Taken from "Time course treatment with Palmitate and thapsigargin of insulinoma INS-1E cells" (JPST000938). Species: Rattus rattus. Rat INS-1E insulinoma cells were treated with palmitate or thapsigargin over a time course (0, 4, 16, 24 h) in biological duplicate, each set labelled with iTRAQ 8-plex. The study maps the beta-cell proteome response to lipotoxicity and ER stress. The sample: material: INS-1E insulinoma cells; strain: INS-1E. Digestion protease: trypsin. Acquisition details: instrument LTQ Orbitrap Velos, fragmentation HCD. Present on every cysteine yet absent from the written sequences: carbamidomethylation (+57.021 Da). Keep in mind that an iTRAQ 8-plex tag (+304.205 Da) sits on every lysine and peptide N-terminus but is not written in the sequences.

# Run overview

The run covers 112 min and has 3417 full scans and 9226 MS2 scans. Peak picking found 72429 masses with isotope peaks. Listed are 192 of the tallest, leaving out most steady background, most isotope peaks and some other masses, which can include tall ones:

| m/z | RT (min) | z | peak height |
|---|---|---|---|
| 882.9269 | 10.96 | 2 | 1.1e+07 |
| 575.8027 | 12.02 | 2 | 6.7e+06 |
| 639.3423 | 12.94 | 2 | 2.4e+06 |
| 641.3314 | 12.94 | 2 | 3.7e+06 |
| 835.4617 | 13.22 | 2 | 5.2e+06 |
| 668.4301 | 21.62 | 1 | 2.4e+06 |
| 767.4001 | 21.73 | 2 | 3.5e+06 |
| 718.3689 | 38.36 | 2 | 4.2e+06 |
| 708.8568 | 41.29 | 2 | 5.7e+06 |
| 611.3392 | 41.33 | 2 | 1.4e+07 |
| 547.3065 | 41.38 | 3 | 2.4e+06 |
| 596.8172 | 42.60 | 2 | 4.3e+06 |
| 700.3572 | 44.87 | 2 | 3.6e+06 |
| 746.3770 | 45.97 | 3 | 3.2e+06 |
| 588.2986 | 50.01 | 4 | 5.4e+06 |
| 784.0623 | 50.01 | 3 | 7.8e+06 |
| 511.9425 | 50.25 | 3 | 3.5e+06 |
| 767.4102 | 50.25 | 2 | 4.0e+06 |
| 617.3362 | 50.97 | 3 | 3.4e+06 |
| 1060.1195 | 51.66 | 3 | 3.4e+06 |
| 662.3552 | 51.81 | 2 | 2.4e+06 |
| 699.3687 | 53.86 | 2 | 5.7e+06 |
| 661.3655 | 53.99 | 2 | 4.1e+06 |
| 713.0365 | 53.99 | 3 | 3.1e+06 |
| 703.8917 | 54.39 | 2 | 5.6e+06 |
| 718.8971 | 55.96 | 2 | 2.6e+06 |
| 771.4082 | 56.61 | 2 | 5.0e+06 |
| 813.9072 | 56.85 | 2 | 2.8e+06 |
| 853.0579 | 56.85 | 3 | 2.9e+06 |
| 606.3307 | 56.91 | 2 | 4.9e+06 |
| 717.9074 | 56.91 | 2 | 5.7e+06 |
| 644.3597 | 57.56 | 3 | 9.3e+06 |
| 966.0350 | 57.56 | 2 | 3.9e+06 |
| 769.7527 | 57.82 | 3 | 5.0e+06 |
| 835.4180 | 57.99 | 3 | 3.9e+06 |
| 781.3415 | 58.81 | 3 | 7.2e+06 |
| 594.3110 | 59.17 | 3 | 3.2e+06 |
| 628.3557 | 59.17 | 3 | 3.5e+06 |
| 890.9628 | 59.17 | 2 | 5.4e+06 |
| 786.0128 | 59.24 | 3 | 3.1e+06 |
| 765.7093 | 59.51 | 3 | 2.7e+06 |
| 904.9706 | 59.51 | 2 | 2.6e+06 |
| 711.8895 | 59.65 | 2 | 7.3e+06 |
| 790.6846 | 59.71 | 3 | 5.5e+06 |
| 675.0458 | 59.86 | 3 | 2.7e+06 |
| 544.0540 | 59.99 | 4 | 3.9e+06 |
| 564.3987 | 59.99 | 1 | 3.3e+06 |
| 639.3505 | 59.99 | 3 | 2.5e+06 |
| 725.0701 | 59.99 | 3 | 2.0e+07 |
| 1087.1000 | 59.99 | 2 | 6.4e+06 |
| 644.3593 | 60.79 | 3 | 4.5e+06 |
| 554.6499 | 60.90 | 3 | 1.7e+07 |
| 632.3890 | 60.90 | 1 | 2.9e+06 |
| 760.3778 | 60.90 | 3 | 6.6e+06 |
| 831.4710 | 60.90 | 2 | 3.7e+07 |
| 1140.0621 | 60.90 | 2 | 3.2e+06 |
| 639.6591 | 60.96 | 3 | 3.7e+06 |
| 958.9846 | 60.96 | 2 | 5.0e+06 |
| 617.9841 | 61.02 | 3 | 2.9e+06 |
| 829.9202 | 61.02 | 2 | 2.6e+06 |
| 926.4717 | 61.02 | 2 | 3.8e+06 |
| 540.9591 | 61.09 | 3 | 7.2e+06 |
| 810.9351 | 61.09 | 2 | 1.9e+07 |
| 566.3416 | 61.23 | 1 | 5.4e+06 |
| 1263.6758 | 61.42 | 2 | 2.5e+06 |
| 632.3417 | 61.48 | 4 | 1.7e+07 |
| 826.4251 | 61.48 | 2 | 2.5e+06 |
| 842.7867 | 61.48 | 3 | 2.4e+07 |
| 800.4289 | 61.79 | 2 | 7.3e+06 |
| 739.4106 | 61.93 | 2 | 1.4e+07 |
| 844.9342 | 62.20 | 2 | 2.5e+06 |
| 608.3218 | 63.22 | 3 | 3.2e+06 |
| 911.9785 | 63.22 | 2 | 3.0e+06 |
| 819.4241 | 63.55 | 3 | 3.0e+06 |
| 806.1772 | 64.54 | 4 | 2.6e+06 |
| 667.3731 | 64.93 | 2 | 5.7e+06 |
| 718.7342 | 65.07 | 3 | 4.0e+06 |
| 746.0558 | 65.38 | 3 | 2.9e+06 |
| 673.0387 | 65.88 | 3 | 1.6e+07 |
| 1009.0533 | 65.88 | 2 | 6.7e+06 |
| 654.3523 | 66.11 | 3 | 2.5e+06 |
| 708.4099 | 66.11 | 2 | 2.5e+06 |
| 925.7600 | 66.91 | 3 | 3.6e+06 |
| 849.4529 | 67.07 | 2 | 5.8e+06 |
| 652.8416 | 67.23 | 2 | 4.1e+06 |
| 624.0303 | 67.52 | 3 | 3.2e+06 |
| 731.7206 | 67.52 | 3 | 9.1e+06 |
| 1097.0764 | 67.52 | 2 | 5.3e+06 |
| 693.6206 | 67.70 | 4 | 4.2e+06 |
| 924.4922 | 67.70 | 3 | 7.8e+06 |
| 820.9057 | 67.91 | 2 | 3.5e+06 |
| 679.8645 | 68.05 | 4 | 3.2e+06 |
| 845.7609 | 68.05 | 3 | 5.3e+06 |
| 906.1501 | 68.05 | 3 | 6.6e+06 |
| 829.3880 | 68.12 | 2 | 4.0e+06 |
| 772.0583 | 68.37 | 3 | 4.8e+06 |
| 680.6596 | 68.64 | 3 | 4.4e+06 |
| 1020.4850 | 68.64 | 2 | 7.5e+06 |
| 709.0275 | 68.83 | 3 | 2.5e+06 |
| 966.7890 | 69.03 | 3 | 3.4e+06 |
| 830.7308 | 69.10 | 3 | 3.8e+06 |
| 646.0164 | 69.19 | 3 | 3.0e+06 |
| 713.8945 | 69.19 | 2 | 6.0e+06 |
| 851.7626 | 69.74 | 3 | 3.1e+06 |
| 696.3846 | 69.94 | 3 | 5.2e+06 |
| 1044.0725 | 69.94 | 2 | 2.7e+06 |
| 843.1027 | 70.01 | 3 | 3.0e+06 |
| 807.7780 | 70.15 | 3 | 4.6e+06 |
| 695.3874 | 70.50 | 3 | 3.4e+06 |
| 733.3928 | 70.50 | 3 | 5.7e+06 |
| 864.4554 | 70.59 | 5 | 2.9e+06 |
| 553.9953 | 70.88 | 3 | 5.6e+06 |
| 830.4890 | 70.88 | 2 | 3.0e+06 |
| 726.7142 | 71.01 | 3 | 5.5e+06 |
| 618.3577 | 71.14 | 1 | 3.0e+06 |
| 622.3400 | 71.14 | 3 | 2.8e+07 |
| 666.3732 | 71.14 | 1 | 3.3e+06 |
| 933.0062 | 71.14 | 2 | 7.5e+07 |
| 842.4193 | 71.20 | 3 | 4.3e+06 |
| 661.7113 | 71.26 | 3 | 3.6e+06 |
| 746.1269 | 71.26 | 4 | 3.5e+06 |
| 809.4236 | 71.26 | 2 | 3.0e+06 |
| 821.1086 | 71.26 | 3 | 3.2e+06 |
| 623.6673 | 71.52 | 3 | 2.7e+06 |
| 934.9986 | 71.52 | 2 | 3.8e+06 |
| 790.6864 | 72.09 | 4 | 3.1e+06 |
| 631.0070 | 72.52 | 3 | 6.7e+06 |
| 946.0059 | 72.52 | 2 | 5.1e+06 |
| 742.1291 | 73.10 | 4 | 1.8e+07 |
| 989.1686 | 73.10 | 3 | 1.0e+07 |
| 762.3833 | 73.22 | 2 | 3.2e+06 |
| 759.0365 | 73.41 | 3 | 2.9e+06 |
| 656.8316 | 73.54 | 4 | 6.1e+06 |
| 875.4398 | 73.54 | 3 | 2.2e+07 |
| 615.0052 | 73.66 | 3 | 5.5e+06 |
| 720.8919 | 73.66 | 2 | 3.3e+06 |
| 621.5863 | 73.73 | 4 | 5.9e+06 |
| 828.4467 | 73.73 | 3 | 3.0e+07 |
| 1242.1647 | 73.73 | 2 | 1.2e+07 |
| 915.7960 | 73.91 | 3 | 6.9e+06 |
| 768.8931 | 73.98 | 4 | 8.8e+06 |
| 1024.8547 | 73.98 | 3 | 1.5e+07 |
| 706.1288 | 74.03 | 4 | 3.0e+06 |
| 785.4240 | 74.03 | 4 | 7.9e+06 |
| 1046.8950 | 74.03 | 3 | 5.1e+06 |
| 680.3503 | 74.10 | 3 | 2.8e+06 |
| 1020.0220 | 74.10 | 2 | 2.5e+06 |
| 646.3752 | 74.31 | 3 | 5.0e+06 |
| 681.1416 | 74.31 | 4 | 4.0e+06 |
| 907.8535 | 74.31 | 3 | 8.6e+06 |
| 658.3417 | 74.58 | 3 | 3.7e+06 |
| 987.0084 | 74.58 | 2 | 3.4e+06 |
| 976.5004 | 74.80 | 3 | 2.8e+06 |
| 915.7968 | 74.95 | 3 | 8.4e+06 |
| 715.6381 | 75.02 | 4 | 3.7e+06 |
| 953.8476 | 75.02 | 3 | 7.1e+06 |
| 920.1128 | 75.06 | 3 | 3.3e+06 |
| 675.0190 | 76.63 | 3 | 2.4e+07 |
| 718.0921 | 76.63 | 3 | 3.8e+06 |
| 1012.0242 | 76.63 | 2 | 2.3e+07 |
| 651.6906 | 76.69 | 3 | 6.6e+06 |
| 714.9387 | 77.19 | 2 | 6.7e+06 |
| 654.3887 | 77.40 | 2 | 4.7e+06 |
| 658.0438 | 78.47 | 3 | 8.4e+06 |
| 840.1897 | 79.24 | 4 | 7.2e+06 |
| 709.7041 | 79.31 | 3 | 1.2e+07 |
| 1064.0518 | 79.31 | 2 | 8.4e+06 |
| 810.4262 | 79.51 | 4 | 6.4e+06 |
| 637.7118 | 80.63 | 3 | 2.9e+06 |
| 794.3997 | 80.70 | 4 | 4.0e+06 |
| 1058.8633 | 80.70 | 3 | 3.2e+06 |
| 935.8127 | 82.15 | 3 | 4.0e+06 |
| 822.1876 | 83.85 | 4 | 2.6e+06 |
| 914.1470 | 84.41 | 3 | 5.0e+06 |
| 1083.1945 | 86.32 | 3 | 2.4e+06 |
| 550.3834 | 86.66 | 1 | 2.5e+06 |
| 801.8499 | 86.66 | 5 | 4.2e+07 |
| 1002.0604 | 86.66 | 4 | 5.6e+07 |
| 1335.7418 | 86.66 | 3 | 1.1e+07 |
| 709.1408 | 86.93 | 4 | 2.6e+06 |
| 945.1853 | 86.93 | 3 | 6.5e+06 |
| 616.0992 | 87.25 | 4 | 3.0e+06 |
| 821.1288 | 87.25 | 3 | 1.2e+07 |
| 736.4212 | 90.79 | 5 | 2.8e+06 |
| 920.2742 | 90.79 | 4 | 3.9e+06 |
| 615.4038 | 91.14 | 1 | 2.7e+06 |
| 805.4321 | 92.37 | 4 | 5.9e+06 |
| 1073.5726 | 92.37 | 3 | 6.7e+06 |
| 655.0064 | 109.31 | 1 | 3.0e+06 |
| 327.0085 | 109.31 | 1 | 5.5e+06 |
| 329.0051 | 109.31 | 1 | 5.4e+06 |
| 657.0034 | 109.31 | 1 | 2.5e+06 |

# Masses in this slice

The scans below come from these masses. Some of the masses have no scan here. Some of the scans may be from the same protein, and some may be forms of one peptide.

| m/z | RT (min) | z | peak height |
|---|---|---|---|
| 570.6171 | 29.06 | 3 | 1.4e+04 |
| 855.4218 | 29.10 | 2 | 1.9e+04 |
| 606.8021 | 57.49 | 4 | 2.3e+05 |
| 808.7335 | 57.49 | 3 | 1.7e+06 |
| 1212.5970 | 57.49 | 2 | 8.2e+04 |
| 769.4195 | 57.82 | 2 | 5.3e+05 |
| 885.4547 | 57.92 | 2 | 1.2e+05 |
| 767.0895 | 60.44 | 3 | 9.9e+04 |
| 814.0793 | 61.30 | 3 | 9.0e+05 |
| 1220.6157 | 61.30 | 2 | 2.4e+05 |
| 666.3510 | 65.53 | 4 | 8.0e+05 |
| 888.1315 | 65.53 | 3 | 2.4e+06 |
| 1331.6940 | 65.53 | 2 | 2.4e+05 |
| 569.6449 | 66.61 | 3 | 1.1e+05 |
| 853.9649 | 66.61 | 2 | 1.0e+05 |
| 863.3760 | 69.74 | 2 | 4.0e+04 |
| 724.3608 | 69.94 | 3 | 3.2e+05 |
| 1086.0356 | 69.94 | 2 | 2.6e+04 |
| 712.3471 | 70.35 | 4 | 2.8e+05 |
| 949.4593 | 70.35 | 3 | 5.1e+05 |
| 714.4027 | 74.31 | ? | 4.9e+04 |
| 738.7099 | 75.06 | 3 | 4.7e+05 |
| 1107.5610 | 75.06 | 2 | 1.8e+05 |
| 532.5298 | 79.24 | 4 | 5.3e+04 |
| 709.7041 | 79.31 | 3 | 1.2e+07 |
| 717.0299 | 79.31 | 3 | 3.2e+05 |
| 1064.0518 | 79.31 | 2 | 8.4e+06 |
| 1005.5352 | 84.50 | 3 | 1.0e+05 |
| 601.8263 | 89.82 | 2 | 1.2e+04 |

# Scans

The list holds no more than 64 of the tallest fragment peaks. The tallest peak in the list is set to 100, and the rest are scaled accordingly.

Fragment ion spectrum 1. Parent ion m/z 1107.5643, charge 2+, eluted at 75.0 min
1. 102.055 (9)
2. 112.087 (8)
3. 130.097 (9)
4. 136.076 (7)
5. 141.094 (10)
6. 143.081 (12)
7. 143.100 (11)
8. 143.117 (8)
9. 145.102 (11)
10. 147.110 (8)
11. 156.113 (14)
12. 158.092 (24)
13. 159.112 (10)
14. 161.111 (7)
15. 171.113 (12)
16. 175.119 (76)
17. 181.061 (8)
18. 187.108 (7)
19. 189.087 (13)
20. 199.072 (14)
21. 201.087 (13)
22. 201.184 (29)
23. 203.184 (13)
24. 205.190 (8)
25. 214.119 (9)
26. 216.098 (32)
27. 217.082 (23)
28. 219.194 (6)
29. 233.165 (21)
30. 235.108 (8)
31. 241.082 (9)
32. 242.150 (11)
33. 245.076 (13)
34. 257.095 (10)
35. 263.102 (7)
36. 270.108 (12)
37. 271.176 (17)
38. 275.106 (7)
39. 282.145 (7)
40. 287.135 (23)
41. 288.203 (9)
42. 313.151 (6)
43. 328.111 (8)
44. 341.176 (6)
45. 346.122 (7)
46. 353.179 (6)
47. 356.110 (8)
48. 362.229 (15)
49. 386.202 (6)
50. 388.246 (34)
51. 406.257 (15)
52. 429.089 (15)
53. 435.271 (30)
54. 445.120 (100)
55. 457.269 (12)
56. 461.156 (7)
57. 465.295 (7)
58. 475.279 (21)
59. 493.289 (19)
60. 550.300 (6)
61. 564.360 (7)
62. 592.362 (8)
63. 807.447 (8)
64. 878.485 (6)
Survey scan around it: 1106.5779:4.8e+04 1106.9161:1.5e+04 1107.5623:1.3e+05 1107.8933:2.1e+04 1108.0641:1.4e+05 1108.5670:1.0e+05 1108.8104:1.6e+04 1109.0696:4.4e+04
Top hit: TSVSQAVAAAESEEDFLR 0.99
Protein: Tubulin polyglutamylase complex subunit 1 (Tpgs1, D4A463, Rattus norvegicus)
Fragment ions: 102.055 Imm-E, 112.087 Imm-R-NH3, 158.092 y1-NH3, 175.119 y1, 214.119 AAA internal, 242.150 AVA internal, 271.176 y2-NH3, 287.135 SQA internal, 288.203 y2, 328.111 ESE-H2O internal, 346.122 ESE internal, 386.202 VSQA internal, 406.257 b1, 435.271 y3, 461.156 SEED internal, 465.295 a2, 475.279 b2-H2O, 493.289 b2, 550.300 y4, 564.360 a3, 592.362 b3, 807.447 b5, 878.485 b6

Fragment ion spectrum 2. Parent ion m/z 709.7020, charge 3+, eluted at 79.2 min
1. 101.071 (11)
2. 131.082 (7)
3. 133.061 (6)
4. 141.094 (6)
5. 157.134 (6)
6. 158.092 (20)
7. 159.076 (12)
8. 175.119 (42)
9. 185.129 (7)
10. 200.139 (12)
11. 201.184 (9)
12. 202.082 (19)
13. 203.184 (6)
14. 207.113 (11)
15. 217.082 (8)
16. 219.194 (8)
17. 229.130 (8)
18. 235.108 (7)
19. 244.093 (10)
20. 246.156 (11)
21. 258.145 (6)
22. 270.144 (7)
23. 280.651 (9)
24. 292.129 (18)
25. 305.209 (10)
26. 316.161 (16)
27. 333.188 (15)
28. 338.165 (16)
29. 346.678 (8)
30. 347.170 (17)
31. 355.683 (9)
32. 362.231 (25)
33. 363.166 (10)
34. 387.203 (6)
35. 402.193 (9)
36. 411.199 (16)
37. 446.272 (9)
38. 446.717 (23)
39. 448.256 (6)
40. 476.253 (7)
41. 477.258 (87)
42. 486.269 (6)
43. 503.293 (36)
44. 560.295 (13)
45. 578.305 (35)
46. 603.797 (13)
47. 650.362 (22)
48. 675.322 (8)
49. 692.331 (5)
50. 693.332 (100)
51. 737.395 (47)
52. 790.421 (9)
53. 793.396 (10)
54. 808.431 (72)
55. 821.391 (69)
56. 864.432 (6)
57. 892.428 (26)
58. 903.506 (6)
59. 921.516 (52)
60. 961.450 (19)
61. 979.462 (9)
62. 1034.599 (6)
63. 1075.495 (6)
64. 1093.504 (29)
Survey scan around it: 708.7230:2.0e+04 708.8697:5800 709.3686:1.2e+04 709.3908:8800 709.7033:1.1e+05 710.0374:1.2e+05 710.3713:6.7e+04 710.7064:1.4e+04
Top hit: GDTDQASNILASFGLSAR 0.99
Protein: Matrin-3 (Matr3, P43244, Rattus norvegicus)
Fragment ions: 101.071 Imm-Q, 131.082 AS-CO internal, 157.134 LA-CO internal, 158.092 y1-NH3, 159.076 AS internal, 175.119 y1, 185.129 LA internal, 202.082 SN internal, 207.113 SF-CO internal, 217.082 DT internal, 229.130 y2-NH3, 235.108 SF internal, 244.093 DQ internal, 246.156 y2, 258.145 GLS internal, 292.129 SFG internal, 305.209 intact tag, 316.161 y3-NH3, 333.188 y3, 362.231 b1, 363.166 ASFG internal, 446.272 y4, 477.258 b2, 486.269 y5-NH3, 503.293 y5, 560.295 b3-H2O, 578.305 b3, 650.362 y6, 675.322 b4-H2O, 693.332 b4, 737.395 y7, 790.421 y8-H2O, 793.396 a5, 808.431 y8, 821.391 b5, 864.432 a6, 892.428 b6, 903.506 y9-H2O, 921.516 y9, 961.450 b7-H2O, 979.462 b7, 1034.599 y10, 1075.495 b8-H2O, 1093.504 b8

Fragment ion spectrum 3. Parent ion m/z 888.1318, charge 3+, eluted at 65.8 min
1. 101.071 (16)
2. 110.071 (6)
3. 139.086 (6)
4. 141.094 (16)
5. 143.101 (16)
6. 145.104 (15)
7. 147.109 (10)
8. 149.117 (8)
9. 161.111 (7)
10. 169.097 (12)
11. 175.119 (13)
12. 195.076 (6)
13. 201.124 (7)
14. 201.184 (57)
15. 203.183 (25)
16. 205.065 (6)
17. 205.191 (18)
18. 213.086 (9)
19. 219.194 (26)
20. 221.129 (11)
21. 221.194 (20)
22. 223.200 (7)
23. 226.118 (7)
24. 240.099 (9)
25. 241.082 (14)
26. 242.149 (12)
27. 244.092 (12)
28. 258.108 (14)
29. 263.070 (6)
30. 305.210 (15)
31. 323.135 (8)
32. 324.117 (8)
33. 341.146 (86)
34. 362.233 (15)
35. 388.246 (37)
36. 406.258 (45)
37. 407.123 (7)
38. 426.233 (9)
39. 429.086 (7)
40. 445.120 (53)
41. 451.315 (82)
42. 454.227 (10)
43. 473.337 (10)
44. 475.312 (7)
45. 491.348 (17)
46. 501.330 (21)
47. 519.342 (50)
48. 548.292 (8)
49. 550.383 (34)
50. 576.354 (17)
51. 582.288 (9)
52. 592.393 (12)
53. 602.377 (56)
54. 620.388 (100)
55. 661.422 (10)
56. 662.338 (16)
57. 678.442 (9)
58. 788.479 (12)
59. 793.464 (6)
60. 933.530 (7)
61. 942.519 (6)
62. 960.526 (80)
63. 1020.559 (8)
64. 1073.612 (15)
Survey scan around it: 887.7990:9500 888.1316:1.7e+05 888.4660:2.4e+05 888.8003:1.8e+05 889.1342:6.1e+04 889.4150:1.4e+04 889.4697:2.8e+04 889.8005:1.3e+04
Top hit: TLTPAGDLQETFSGM(ox)DQVK 0.99
Protein: Presequence protease, mitochondrial (Pitrm1, A0A0G2K6D5, Rattus norvegicus)
Fragment ions: 101.071 Imm-Q, 169.097 PA internal, 205.065 GM(ox) internal, 226.118 PAG internal, 240.099 QE-H2O internal, 242.149 LQ internal, 244.092 DQ internal, 258.108 QE internal, 263.070 M(ox)D internal, 305.210 intact tag, 341.146 PAGD internal, 406.258 b1, 407.123 SGM(ox)D internal, 451.315 y1, 454.227 PAGDL internal, 491.348 a2, 501.330 b2-H2O, 519.342 b2, 550.383 y2, 582.288 PAGDLQ internal, 592.393 a3, 602.377 b3-H2O, 620.388 b3, 661.422 y3-NH3, 678.442 y3, 788.479 b5, 793.464 y4, 933.530 y6-CH4SO, 942.519 b7-H2O, 960.526 b7, 1020.559 y7-CH4SO, 1073.612 b8

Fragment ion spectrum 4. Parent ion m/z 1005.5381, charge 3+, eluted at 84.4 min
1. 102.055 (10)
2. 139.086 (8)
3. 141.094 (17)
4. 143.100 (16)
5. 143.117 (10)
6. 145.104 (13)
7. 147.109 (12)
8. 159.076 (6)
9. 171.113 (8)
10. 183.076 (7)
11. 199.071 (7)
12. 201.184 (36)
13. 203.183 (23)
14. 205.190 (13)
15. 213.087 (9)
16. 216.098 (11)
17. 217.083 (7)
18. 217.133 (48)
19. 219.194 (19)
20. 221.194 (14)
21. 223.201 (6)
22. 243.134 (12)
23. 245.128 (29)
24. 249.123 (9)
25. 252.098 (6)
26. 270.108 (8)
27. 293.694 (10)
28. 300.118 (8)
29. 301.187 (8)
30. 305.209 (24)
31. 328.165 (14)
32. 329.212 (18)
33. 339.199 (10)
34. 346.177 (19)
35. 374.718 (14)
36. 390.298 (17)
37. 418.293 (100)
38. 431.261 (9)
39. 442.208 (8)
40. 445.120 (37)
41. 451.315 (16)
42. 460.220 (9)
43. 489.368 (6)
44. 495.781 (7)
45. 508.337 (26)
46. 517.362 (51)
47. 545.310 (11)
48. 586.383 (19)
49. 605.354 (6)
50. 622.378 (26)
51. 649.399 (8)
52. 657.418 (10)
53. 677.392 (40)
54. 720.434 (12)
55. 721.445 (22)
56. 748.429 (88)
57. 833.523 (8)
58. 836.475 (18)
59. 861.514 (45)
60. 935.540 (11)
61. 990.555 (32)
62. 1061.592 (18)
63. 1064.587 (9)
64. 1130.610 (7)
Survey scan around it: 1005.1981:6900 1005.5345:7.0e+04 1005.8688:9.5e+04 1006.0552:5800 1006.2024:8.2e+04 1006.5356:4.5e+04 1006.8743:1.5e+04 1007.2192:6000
Top hit: IVCAIEASETPFTGGIEVDVNGK 0.99
Protein: Plexin-B2 (Plxnb2, A6K7K6, Rattus norvegicus)
Fragment ions: 102.055 Imm-E, 143.117 GI-CO internal, 159.076 AS internal, 171.113 GI internal, 199.071 SE-H2O internal, 216.098 TGG internal, 217.083 SE internal, 217.133 PF-CO internal, 243.134 IE internal, 245.128 PF internal, 249.123 FT internal, 305.209 intact tag, 328.165 TPF-H2O internal, 346.177 TPF internal, 390.298 a1, 418.293 b1, 451.315 y1, 460.220 PFTGG internal, 489.368 a2, 508.337 y2, 517.362 b2, 605.354 y3-NH3, 622.378 y3, 649.399 a3, 677.392 b3, 720.434 a4, 721.445 y4, 748.429 b4, 833.523 a5, 836.475 y5, 861.514 b5, 935.540 y6, 990.555 b6, 1061.592 b7, 1064.587 y7, 1130.610 b8-H2O

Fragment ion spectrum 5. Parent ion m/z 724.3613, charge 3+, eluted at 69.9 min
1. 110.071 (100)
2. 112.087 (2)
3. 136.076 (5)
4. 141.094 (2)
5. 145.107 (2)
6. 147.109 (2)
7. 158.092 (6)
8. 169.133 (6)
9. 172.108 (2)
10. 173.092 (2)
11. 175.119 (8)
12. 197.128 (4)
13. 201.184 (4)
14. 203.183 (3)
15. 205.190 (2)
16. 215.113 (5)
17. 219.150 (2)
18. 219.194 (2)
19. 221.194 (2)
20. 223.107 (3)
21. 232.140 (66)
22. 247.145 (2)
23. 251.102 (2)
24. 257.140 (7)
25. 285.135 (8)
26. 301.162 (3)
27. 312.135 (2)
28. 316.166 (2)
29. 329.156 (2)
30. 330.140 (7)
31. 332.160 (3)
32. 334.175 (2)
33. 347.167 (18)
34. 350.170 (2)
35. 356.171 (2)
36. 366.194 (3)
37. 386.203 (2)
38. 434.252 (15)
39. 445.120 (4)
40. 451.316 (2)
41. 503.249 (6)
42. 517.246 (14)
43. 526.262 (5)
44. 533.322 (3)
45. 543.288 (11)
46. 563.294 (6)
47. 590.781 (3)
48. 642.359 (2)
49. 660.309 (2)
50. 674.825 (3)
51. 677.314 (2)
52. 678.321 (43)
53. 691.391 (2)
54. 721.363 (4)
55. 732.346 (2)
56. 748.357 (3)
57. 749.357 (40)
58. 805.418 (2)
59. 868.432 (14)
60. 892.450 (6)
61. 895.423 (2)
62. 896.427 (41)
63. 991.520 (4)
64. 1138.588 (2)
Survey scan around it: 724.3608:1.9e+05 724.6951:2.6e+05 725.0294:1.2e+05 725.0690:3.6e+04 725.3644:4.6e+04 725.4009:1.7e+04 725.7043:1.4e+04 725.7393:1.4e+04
Top hit: EEDAFHFVSYVPVN(deam)GR 0.99
Protein: Ubiquitin carboxyl-terminal hydrolase (Uchl5, A0ABK0LGX9, Rattus norvegicus)
Fragment ions: 110.071 Imm-H, 112.087 Imm-R-NH3, 136.076 Imm-Y, 158.092 y1-NH3, 169.133 VP-CO internal, 175.119 y1, 197.128 VP internal, 215.113 y2-NH3, 219.150 FV-CO internal, 223.107 SY-CO internal, 232.140 y2, 247.145 FV internal, 251.102 SY internal, 257.140 FH-CO internal, 285.135 FH internal, 316.166 FVS-H2O internal, 329.156 y3-H2O, 330.140 y3-NH3, 332.160 VSY-H2O internal, 334.175 FVS internal, 347.167 y3, 350.170 VSY internal, 356.171 AFH internal, 434.252 b1, 517.246 b6(2+), 526.262 y5-NH3, 543.288 y5, 563.294 b2, 590.781 b7(2+), 642.359 y6, 660.309 b3-H2O, 674.825 b9-H2O(2+), 678.321 b3, 721.363 a4, 749.357 b4, 805.418 y7, 868.432 a5, 892.450 y8, 896.427 b5, 991.520 y9, 1138.588 y10

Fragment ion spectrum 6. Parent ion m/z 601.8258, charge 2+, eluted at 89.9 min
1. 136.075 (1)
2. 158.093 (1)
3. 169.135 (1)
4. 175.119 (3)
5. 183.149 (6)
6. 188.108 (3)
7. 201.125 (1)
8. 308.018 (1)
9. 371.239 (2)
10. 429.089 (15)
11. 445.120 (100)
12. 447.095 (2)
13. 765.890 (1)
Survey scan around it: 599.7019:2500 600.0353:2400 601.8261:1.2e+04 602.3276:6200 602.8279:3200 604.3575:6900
Top hit: no reliable match

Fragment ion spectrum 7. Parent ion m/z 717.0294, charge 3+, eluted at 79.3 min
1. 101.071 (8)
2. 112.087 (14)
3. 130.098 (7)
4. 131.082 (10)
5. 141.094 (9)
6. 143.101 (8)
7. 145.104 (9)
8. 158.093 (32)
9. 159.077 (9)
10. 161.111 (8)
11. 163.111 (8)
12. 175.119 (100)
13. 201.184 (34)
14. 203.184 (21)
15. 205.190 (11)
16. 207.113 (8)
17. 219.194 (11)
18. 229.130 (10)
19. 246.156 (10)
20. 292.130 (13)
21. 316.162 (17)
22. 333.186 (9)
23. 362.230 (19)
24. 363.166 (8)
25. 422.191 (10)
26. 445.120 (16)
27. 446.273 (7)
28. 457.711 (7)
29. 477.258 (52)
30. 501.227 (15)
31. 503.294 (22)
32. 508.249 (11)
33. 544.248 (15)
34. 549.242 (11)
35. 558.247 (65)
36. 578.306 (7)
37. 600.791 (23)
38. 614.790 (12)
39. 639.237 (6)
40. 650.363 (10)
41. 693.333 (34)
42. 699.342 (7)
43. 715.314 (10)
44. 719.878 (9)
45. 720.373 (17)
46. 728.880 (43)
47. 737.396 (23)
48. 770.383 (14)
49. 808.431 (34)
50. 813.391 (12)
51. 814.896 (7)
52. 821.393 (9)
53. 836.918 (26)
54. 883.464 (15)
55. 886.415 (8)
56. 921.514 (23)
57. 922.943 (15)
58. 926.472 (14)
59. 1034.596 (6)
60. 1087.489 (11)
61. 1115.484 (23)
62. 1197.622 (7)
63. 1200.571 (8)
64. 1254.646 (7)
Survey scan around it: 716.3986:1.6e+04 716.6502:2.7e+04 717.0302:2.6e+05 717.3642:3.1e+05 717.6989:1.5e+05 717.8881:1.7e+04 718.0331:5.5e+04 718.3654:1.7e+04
Top hit: not identified

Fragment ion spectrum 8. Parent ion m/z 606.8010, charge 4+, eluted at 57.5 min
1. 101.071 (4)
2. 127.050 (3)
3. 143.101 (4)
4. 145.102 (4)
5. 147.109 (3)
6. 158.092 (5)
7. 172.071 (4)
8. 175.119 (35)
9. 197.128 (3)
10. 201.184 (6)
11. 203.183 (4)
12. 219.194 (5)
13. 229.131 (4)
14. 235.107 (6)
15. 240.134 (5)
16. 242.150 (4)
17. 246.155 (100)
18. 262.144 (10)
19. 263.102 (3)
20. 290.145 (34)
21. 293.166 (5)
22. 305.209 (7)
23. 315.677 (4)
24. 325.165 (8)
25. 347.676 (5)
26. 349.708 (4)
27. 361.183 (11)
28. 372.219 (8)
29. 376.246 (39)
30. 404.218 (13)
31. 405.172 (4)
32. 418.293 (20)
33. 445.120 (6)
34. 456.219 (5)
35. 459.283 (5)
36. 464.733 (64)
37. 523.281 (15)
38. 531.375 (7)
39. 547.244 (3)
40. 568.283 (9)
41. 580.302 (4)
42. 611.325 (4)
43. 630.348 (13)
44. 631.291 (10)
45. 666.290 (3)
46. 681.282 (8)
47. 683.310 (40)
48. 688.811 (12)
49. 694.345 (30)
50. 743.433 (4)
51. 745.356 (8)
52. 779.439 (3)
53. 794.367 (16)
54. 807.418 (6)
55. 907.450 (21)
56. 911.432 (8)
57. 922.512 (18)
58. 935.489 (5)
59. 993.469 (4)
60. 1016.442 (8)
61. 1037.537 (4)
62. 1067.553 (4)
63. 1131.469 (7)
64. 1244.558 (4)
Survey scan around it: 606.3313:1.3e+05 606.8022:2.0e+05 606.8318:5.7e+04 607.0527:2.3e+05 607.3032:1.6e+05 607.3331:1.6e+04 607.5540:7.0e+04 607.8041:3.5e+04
Top hit: AM(ox)GNLQIDFADPQRADDAR 0.99
Protein: Guanine nucleotide-binding protein G(i) subunit alpha-2 (Gnai2, P04897, Rattus norvegicus)
Fragment ions: 101.071 Imm-Q, 158.092 y1-NH3, 172.071 GN internal, 175.119 y1, 229.131 y2-NH3, 235.107 DF-CO internal, 242.150 LQ internal, 246.155 y2, 263.102 DF internal, 305.209 intact tag, 361.183 y3, 376.246 b1, 456.219 y8-NH3(2+), 459.283 b2-CH4SO, 464.733 y8(2+), 523.281 b2, 547.244 y5, 568.283 PQRAD internal, 580.302 b3, 630.348 b4-CH4SO, 631.291 y11(2+), 683.310 PQRADD internal, 688.811 y12(2+), 694.345 b4, 743.433 b5-CH4SO, 745.356 y13(2+), 779.439 a5, 807.418 b5, 911.432 y8-NH3, 935.489 b6, 1016.442 y18-NH3(2+), 1244.558 y11-NH3

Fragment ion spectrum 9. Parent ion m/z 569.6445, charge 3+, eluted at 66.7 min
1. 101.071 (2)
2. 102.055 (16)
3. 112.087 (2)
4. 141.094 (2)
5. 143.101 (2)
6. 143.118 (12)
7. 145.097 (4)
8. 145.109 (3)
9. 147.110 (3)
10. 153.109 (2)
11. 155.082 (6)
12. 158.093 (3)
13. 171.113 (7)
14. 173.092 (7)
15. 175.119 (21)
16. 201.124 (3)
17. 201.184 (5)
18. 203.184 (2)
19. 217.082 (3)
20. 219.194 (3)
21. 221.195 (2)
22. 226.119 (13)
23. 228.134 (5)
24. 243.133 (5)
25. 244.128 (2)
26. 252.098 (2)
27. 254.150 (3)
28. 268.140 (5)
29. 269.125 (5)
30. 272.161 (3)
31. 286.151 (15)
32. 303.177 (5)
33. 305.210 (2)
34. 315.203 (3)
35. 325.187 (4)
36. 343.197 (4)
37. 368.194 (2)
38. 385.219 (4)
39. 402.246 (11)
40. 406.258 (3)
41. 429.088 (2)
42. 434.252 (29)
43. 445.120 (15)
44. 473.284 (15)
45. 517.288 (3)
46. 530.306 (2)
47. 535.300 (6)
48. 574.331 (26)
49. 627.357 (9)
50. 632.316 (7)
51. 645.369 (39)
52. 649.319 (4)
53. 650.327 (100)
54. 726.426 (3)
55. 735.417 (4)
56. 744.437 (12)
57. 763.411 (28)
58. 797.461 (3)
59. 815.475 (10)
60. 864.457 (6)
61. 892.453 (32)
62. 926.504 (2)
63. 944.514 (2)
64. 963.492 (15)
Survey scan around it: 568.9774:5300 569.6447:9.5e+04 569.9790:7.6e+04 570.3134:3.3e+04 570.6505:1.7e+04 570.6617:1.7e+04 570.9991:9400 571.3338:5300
Top hit: ETDLEAVATAVQR 0.99
Protein: Exocyst complex component 3 (Exoc3, Q62825, Rattus norvegicus)
Fragment ions: 101.071 Imm-Q, 102.055 Imm-E, 112.087 Imm-R-NH3, 143.118 AV-CO internal, 145.097 AT-CO internal, 155.082 AT-H2O internal, 158.093 y1-NH3, 171.113 AV internal, 173.092 AT internal, 175.119 y1, 217.082 TD internal, 226.119 ATA-H2O internal, 228.134 VQ internal, 243.133 LE internal, 244.128 ATA internal, 254.150 VAT-H2O internal, 272.161 VAT internal, 286.151 y2-NH3, 303.177 y2, 305.210 intact tag, 343.197 AVAT internal, 385.219 y3-NH3, 402.246 y3, 406.258 a1, 434.252 b1, 473.284 y4, 517.288 b2-H2O, 535.300 b2, 574.331 y5, 627.357 y6-H2O, 632.316 b3-H2O, 645.369 y6, 650.327 b3, 726.426 y7-H2O, 735.417 a4, 744.437 y7, 763.411 b4, 797.461 y8-H2O, 815.475 y8, 864.457 a5, 892.453 b5, 926.504 y9-H2O, 944.514 y9, 963.492 b6

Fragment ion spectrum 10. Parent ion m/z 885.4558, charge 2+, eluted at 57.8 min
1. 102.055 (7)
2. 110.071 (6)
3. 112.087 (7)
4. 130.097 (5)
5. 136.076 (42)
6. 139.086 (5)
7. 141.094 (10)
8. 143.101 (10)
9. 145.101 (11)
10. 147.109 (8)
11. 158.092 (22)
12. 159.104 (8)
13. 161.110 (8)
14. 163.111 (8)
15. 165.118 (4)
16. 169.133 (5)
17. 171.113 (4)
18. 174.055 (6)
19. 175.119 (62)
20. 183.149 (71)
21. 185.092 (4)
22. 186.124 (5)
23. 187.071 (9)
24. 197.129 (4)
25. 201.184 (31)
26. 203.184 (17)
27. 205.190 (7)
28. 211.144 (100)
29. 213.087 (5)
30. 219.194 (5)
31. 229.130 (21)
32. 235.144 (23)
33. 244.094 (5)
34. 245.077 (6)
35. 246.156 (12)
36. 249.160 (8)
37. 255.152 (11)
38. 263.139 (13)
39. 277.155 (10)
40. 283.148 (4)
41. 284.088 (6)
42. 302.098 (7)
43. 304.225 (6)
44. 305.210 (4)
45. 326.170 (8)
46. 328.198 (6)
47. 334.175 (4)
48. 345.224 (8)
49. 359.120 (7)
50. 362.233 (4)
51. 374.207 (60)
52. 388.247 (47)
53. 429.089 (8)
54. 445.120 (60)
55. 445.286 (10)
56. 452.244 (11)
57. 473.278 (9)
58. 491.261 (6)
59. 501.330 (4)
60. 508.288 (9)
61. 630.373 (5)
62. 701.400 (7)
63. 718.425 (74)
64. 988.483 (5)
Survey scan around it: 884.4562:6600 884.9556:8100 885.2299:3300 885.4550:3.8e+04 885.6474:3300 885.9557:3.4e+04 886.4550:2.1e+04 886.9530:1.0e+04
Top hit: M(ox)LEGGEDPLYVAR 0.99
Protein: ATPase WRNIP1 (Wrnip1, Q8CG07, Rattus norvegicus)
Fragment ions: 102.055 Imm-E, 112.087 Imm-R-NH3, 136.076 Imm-Y, 158.092 y1-NH3, 175.119 y1, 229.130 y2-NH3, 244.094 EGG internal, 246.156 y2, 284.088 GED-H2O internal, 302.098 GED internal, 305.210 intact tag, 326.170 DPL internal, 328.198 y3-NH3, 334.175 YVA internal, 345.224 y3, 359.120 GGED internal, 374.207 PLY internal, 452.244 b1, 473.278 PLYV internal, 491.261 y4-NH3, 501.330 b2-CH4SO, 508.288 y4, 630.373 b3-CH4SO, 701.400 y6-NH3, 718.425 y6, 988.483 b7-CH4SO

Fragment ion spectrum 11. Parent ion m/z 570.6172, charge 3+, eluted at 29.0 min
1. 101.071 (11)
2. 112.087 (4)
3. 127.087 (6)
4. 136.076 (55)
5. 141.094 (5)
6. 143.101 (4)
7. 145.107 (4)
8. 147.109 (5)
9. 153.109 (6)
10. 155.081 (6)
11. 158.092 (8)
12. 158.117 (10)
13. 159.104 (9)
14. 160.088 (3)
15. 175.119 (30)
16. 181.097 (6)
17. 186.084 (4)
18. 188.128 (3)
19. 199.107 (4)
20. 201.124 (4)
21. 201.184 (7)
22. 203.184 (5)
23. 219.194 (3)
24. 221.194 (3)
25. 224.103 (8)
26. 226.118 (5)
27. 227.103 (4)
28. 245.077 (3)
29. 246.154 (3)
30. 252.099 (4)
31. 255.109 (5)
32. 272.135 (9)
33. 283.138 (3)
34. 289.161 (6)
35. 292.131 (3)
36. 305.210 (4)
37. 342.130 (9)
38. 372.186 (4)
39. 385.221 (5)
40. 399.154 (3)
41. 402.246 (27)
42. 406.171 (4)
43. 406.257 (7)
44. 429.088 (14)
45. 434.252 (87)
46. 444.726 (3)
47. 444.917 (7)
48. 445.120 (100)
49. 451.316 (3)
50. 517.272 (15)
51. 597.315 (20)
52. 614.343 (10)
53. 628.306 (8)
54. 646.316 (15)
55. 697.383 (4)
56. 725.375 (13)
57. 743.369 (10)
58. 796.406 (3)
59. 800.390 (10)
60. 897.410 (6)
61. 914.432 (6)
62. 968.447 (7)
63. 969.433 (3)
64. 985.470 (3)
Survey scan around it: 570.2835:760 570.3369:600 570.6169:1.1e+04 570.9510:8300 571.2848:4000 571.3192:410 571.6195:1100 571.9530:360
Top hit: EYQANGPEDLNR 0.99
Protein: Destrin (Dstn, Q7M0E3, Rattus norvegicus)
Fragment ions: 101.071 Imm-Q, 112.087 Imm-R-NH3, 127.087 GP-CO internal, 136.076 Imm-Y, 155.081 GP internal, 158.092 y1-NH3, 175.119 y1, 186.084 AN internal, 199.107 PE-CO internal, 227.103 PE internal, 245.077 ED internal, 272.135 y2-NH3, 289.161 y2, 292.131 YQ internal, 305.210 intact tag, 342.130 PED internal, 372.186 y6(2+), 385.221 y3-NH3, 399.154 GPED internal, 402.246 y3, 406.257 a1, 434.252 b1, 517.272 y4, 597.315 b2, 628.306 y5-H2O, 646.316 y5, 697.383 a3, 725.375 b3, 743.369 y6, 796.406 b4, 800.390 y7, 897.410 y8-NH3, 914.432 y8, 968.447 y9-NH3, 985.470 y9

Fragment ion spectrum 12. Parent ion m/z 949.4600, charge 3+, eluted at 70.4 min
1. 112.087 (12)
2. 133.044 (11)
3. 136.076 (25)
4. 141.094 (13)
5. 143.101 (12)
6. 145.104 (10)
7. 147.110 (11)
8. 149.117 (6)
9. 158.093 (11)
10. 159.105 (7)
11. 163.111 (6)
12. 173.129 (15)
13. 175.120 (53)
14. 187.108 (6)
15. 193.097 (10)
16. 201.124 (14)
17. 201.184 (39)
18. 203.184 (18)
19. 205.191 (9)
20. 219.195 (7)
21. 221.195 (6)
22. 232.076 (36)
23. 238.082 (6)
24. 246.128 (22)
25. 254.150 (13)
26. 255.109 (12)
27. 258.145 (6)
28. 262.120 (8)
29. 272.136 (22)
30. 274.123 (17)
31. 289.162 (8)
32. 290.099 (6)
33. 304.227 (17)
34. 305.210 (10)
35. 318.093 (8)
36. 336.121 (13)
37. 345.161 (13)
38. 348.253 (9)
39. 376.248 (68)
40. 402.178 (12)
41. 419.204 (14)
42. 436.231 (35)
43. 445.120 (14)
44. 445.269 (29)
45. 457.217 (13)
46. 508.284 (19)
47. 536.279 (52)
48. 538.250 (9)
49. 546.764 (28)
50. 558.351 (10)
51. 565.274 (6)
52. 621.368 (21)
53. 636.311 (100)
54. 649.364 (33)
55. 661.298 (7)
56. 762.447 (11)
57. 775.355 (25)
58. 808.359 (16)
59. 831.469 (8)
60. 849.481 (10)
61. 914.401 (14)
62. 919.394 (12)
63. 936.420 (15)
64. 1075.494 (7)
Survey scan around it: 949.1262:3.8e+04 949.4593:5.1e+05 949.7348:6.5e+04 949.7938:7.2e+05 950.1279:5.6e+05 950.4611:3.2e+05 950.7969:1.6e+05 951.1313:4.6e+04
Top hit: ACLISLGYDVENDRQGDAEFNR 0.99
Protein: Alpha-actinin-4 (Actn4, Q9QXQ0, Rattus norvegicus)
Fragment ions: 112.087 Imm-R-NH3, 133.044 Imm-C(cam), 136.076 Imm-Y, 158.093 y1-NH3, 173.129 IS-CO internal, 175.120 y1, 201.124 IS internal, 246.128 CL-CO internal, 258.145 SLG internal, 262.120 FN internal, 272.136 y2-NH3, 274.123 CL internal, 289.162 y2, 305.210 intact tag, 336.121 GYD internal, 348.253 a1, 376.248 b1, 419.204 y3-NH3, 436.231 y3, 457.217 DRQG internal, 508.284 a2, 536.279 b2, 538.250 y9-NH3(2+), 546.764 y9(2+), 565.274 y4, 621.368 a3, 636.311 y5, 649.364 b3, 661.298 y11(2+), 762.447 b4, 775.355 y13(2+), 808.359 y7, 831.469 b5-H2O, 849.481 b5, 914.401 y15(2+), 919.394 y8-NH3, 936.420 y8, 1075.494 y9-NH3

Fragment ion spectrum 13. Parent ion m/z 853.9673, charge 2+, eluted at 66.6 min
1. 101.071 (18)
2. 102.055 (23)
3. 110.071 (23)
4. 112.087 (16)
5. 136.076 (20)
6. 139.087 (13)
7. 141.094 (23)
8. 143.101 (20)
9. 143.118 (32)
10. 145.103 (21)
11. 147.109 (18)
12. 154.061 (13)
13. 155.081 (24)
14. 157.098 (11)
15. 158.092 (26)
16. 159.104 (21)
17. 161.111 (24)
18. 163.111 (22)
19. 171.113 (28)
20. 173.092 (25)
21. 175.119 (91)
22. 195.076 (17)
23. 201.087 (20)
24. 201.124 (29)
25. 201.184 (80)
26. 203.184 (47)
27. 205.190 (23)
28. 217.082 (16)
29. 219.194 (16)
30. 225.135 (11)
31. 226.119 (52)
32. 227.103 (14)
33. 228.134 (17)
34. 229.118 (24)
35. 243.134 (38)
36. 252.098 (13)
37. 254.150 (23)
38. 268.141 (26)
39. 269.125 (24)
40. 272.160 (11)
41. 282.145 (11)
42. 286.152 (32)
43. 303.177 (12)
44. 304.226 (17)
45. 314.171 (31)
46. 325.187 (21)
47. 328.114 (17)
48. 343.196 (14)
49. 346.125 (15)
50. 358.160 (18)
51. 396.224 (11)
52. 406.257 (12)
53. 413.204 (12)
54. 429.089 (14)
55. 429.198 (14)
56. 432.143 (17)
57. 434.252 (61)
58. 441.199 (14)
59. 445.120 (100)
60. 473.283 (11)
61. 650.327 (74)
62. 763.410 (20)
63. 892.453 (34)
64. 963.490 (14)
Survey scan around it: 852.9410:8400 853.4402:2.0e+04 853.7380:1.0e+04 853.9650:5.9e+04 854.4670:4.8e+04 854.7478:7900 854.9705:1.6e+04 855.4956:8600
The same neutral mass as scan 9, at another charge and at about the same time. Recurring here: scan 9's b1, b3, b4, b5, b6, y1, y2 and y4.
Top hit: ETDLEAVATAVQR 0.99
Protein: Exocyst complex component 3 (Exoc3, Q62825, Rattus norvegicus)
Fragment ions: 101.071 Imm-Q, 102.055 Imm-E, 112.087 Imm-R-NH3, 158.092 y1-NH3, 175.119 y1, 254.150 VAT-H2O internal, 272.160 VAT internal, 286.152 y2-NH3, 303.177 y2, 314.171 LEA internal, 343.196 AVAT internal, 358.160 DLE internal, 406.257 a1, 429.198 DLEA internal, 434.252 b1, 473.283 y4, 650.327 b3, 763.410 b4, 892.453 b5, 963.490 b6

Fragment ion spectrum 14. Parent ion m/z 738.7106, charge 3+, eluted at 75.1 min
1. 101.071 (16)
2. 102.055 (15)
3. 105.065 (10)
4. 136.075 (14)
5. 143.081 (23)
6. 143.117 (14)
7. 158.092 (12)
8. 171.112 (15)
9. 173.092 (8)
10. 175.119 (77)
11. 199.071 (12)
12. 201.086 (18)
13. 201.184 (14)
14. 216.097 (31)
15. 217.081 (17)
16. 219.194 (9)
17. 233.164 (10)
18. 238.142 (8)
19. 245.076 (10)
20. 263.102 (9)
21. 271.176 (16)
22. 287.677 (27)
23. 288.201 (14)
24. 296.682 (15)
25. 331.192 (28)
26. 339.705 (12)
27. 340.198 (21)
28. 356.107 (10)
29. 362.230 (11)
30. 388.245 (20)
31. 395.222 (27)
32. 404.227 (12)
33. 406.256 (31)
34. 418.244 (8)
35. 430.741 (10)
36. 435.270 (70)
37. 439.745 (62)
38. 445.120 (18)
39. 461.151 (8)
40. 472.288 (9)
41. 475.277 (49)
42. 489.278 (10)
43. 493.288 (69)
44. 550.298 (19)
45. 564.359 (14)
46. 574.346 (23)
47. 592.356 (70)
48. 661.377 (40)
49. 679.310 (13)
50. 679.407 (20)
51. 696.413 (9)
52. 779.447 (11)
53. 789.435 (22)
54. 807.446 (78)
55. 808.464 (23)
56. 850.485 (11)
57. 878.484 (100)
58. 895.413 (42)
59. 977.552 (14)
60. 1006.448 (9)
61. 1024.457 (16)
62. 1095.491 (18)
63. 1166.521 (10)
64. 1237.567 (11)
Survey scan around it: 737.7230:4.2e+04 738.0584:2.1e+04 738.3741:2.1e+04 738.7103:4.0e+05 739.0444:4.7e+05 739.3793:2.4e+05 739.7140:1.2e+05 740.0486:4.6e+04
The same neutral mass as scan 1, at another charge and at about the same time. Shared peaks include that scan's b2, b3, b5, b6, y1, y2, y3 and y4.
Top hit: TSVSQAVAAAESEEDFLR 0.99
Protein: Tubulin polyglutamylase complex subunit 1 (Tpgs1, D4A463, Rattus norvegicus)
Fragment ions: 101.071 Imm-Q, 102.055 Imm-E, 143.081 AA internal, 143.117 AV-CO internal, 158.092 y1-NH3, 171.112 AV internal, 173.092 AE-CO internal, 175.119 y1, 199.071 ES-H2O internal, 201.086 AE internal, 216.097 SQ internal, 217.081 ES internal, 245.076 ED internal, 263.102 DF internal, 271.176 y2-NH3, 288.201 y2, 406.256 b1, 418.244 y3-NH3, 435.270 y3, 461.151 SEED internal, 475.277 b2-H2O, 493.288 b2, 550.298 y4, 564.359 a3, 574.346 b3-H2O, 592.356 b3, 661.377 b4-H2O, 779.447 a5, 789.435 b5-H2O, 807.446 b5, 850.485 a6, 878.484 b6, 895.413 y7, 977.552 b7, 1006.448 y8-H2O, 1024.457 y8, 1095.491 y9, 1166.521 y10, 1237.567 y11

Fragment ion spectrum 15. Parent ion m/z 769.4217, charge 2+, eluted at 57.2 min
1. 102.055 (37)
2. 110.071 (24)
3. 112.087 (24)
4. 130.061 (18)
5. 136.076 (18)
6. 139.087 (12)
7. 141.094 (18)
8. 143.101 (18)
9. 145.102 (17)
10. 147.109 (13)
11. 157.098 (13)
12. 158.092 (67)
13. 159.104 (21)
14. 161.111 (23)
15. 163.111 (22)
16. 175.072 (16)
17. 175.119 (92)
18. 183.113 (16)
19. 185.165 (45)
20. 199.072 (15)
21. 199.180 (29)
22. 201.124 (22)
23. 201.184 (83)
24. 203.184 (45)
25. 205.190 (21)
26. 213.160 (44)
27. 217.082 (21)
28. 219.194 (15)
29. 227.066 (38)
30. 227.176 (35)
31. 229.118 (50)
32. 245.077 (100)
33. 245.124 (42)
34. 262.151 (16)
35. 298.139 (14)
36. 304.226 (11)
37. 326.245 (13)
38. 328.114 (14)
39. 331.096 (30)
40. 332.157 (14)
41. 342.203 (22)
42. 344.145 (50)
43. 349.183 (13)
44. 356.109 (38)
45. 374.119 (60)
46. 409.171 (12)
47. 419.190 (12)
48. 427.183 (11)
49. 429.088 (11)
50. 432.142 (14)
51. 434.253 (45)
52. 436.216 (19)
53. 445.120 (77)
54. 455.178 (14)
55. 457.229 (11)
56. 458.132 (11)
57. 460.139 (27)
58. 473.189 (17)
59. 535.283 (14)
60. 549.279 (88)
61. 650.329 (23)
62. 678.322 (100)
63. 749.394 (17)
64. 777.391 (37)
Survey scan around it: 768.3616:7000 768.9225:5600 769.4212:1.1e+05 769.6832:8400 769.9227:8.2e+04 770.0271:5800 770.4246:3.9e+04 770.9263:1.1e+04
Top hit: EDEVLLVSSSR 0.99
Protein: Diphosphoinositol polyphosphate phosphohydrolase 3-alpha (Nudt11, D3ZYH3, Rattus norvegicus)
Fragment ions: 102.055 Imm-E, 112.087 Imm-R-NH3, 158.092 y1-NH3, 175.119 y1, 245.124 y2-NH3, 262.151 y2, 326.245 VLL internal, 332.157 y3-NH3, 342.203 EVL internal, 344.145 DEV internal, 349.183 y3, 419.190 y4-NH3, 434.253 b1, 436.216 y4, 457.229 DEVL internal, 535.283 y5, 549.279 b2, 650.329 a3, 678.322 b3, 749.394 a4, 777.391 b4

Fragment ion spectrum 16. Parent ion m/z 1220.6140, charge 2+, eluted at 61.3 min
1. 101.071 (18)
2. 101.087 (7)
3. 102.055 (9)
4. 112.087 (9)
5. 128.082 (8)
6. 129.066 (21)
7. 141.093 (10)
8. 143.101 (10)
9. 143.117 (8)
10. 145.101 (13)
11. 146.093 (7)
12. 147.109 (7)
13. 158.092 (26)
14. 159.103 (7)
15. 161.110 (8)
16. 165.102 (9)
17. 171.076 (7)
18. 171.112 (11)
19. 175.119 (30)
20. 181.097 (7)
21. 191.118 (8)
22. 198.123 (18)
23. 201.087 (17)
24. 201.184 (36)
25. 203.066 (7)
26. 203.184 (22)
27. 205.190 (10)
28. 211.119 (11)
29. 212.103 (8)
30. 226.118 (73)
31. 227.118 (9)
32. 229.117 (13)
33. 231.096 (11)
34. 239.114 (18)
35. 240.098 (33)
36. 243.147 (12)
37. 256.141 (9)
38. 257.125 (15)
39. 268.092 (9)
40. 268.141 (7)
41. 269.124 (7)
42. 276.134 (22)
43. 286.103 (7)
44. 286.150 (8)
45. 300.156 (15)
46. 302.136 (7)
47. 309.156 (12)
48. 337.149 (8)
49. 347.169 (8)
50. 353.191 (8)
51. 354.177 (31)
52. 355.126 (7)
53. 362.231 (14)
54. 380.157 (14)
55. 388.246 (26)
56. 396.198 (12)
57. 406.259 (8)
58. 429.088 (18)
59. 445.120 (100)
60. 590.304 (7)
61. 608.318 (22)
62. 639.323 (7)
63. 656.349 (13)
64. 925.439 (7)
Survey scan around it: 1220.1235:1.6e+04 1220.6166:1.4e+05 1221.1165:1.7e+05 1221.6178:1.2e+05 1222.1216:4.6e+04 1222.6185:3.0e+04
Top hit: TSDSTEAVEAFQLTPQQQR 0.90
Protein: E3 ubiquitin-protein ligase UHRF (Uhrf2, A0ABK0LZ93, Rattus norvegicus)
Fragment ions: 101.071 Imm-Q, 102.055 Imm-E, 112.087 Imm-R-NH3, 158.092 y1-NH3, 175.119 y1, 286.150 y2-NH3, 406.259 b1, 590.304 b3-H2O, 608.318 b3, 639.323 y5-NH3, 656.349 y5, 925.439 b6

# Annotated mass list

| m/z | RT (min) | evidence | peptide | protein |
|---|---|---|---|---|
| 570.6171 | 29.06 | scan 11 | EYQANGPEDLNR | Dstn |
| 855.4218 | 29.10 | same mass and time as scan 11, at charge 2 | EYQANGPEDLNR | Dstn |
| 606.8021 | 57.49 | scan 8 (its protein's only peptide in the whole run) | AM(ox)GNLQIDFADPQRADDAR | Gnai2 (rests on one peptide) |
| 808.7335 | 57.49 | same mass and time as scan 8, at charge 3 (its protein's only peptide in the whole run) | AM(ox)GNLQIDFADPQRADDAR | Gnai2 (rests on one peptide) |
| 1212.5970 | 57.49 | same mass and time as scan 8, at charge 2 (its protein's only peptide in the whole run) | AM(ox)GNLQIDFADPQRADDAR | Gnai2 (rests on one peptide) |
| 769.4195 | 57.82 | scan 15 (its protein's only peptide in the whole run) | EDEVLLVSSSR | Nudt11 (rests on one peptide) |
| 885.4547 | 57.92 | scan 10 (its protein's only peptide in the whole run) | M(ox)LEGGEDPLYVAR | Wrnip1 (rests on one peptide) |
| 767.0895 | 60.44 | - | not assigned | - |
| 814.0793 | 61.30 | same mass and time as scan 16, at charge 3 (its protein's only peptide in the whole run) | TSDSTEAVEAFQLTPQQQR | Uhrf2 (rests on one peptide) |
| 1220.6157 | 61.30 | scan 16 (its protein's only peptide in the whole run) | TSDSTEAVEAFQLTPQQQR | Uhrf2 (rests on one peptide) |
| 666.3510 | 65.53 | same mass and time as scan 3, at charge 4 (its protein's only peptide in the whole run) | TLTPAGDLQETFSGM(ox)DQVK | Pitrm1 (rests on one peptide) |
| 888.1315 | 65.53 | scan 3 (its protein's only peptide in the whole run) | TLTPAGDLQETFSGM(ox)DQVK | Pitrm1 (rests on one peptide) |
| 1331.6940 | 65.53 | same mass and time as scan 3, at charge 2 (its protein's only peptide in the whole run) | TLTPAGDLQETFSGM(ox)DQVK | Pitrm1 (rests on one peptide) |
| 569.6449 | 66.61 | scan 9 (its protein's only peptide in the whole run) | ETDLEAVATAVQR | Exoc3 (rests on one peptide) |
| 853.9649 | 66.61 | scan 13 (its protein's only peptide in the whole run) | ETDLEAVATAVQR | Exoc3 (rests on one peptide) |
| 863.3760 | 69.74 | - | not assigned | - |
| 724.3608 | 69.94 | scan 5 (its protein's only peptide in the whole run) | EEDAFHFVSYVPVN(deam)GR | Uchl5 (rests on one peptide) |
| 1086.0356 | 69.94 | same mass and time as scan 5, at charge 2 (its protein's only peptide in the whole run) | EEDAFHFVSYVPVN(deam)GR | Uchl5 (rests on one peptide) |
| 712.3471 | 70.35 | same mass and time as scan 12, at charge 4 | ACLISLGYDVENDRQGDAEFNR | Actn4 |
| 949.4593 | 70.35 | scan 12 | ACLISLGYDVENDRQGDAEFNR | Actn4 |
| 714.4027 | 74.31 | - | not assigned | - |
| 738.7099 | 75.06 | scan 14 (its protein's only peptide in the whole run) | TSVSQAVAAAESEEDFLR | Tpgs1 (rests on one peptide) |
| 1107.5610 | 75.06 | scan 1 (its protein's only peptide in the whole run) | TSVSQAVAAAESEEDFLR | Tpgs1 (rests on one peptide) |
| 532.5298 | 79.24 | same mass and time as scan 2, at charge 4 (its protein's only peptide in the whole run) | GDTDQASNILASFGLSAR | Matr3 (rests on one peptide) |
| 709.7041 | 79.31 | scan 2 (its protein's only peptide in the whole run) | GDTDQASNILASFGLSAR | Matr3 (rests on one peptide) |
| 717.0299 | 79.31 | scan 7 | not assigned | - |
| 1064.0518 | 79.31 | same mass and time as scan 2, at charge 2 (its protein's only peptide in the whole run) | GDTDQASNILASFGLSAR | Matr3 (rests on one peptide) |
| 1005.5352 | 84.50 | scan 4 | IVCAIEASETPFTGGIEVDVNGK | Plxnb2 |
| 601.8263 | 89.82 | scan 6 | not assigned | - |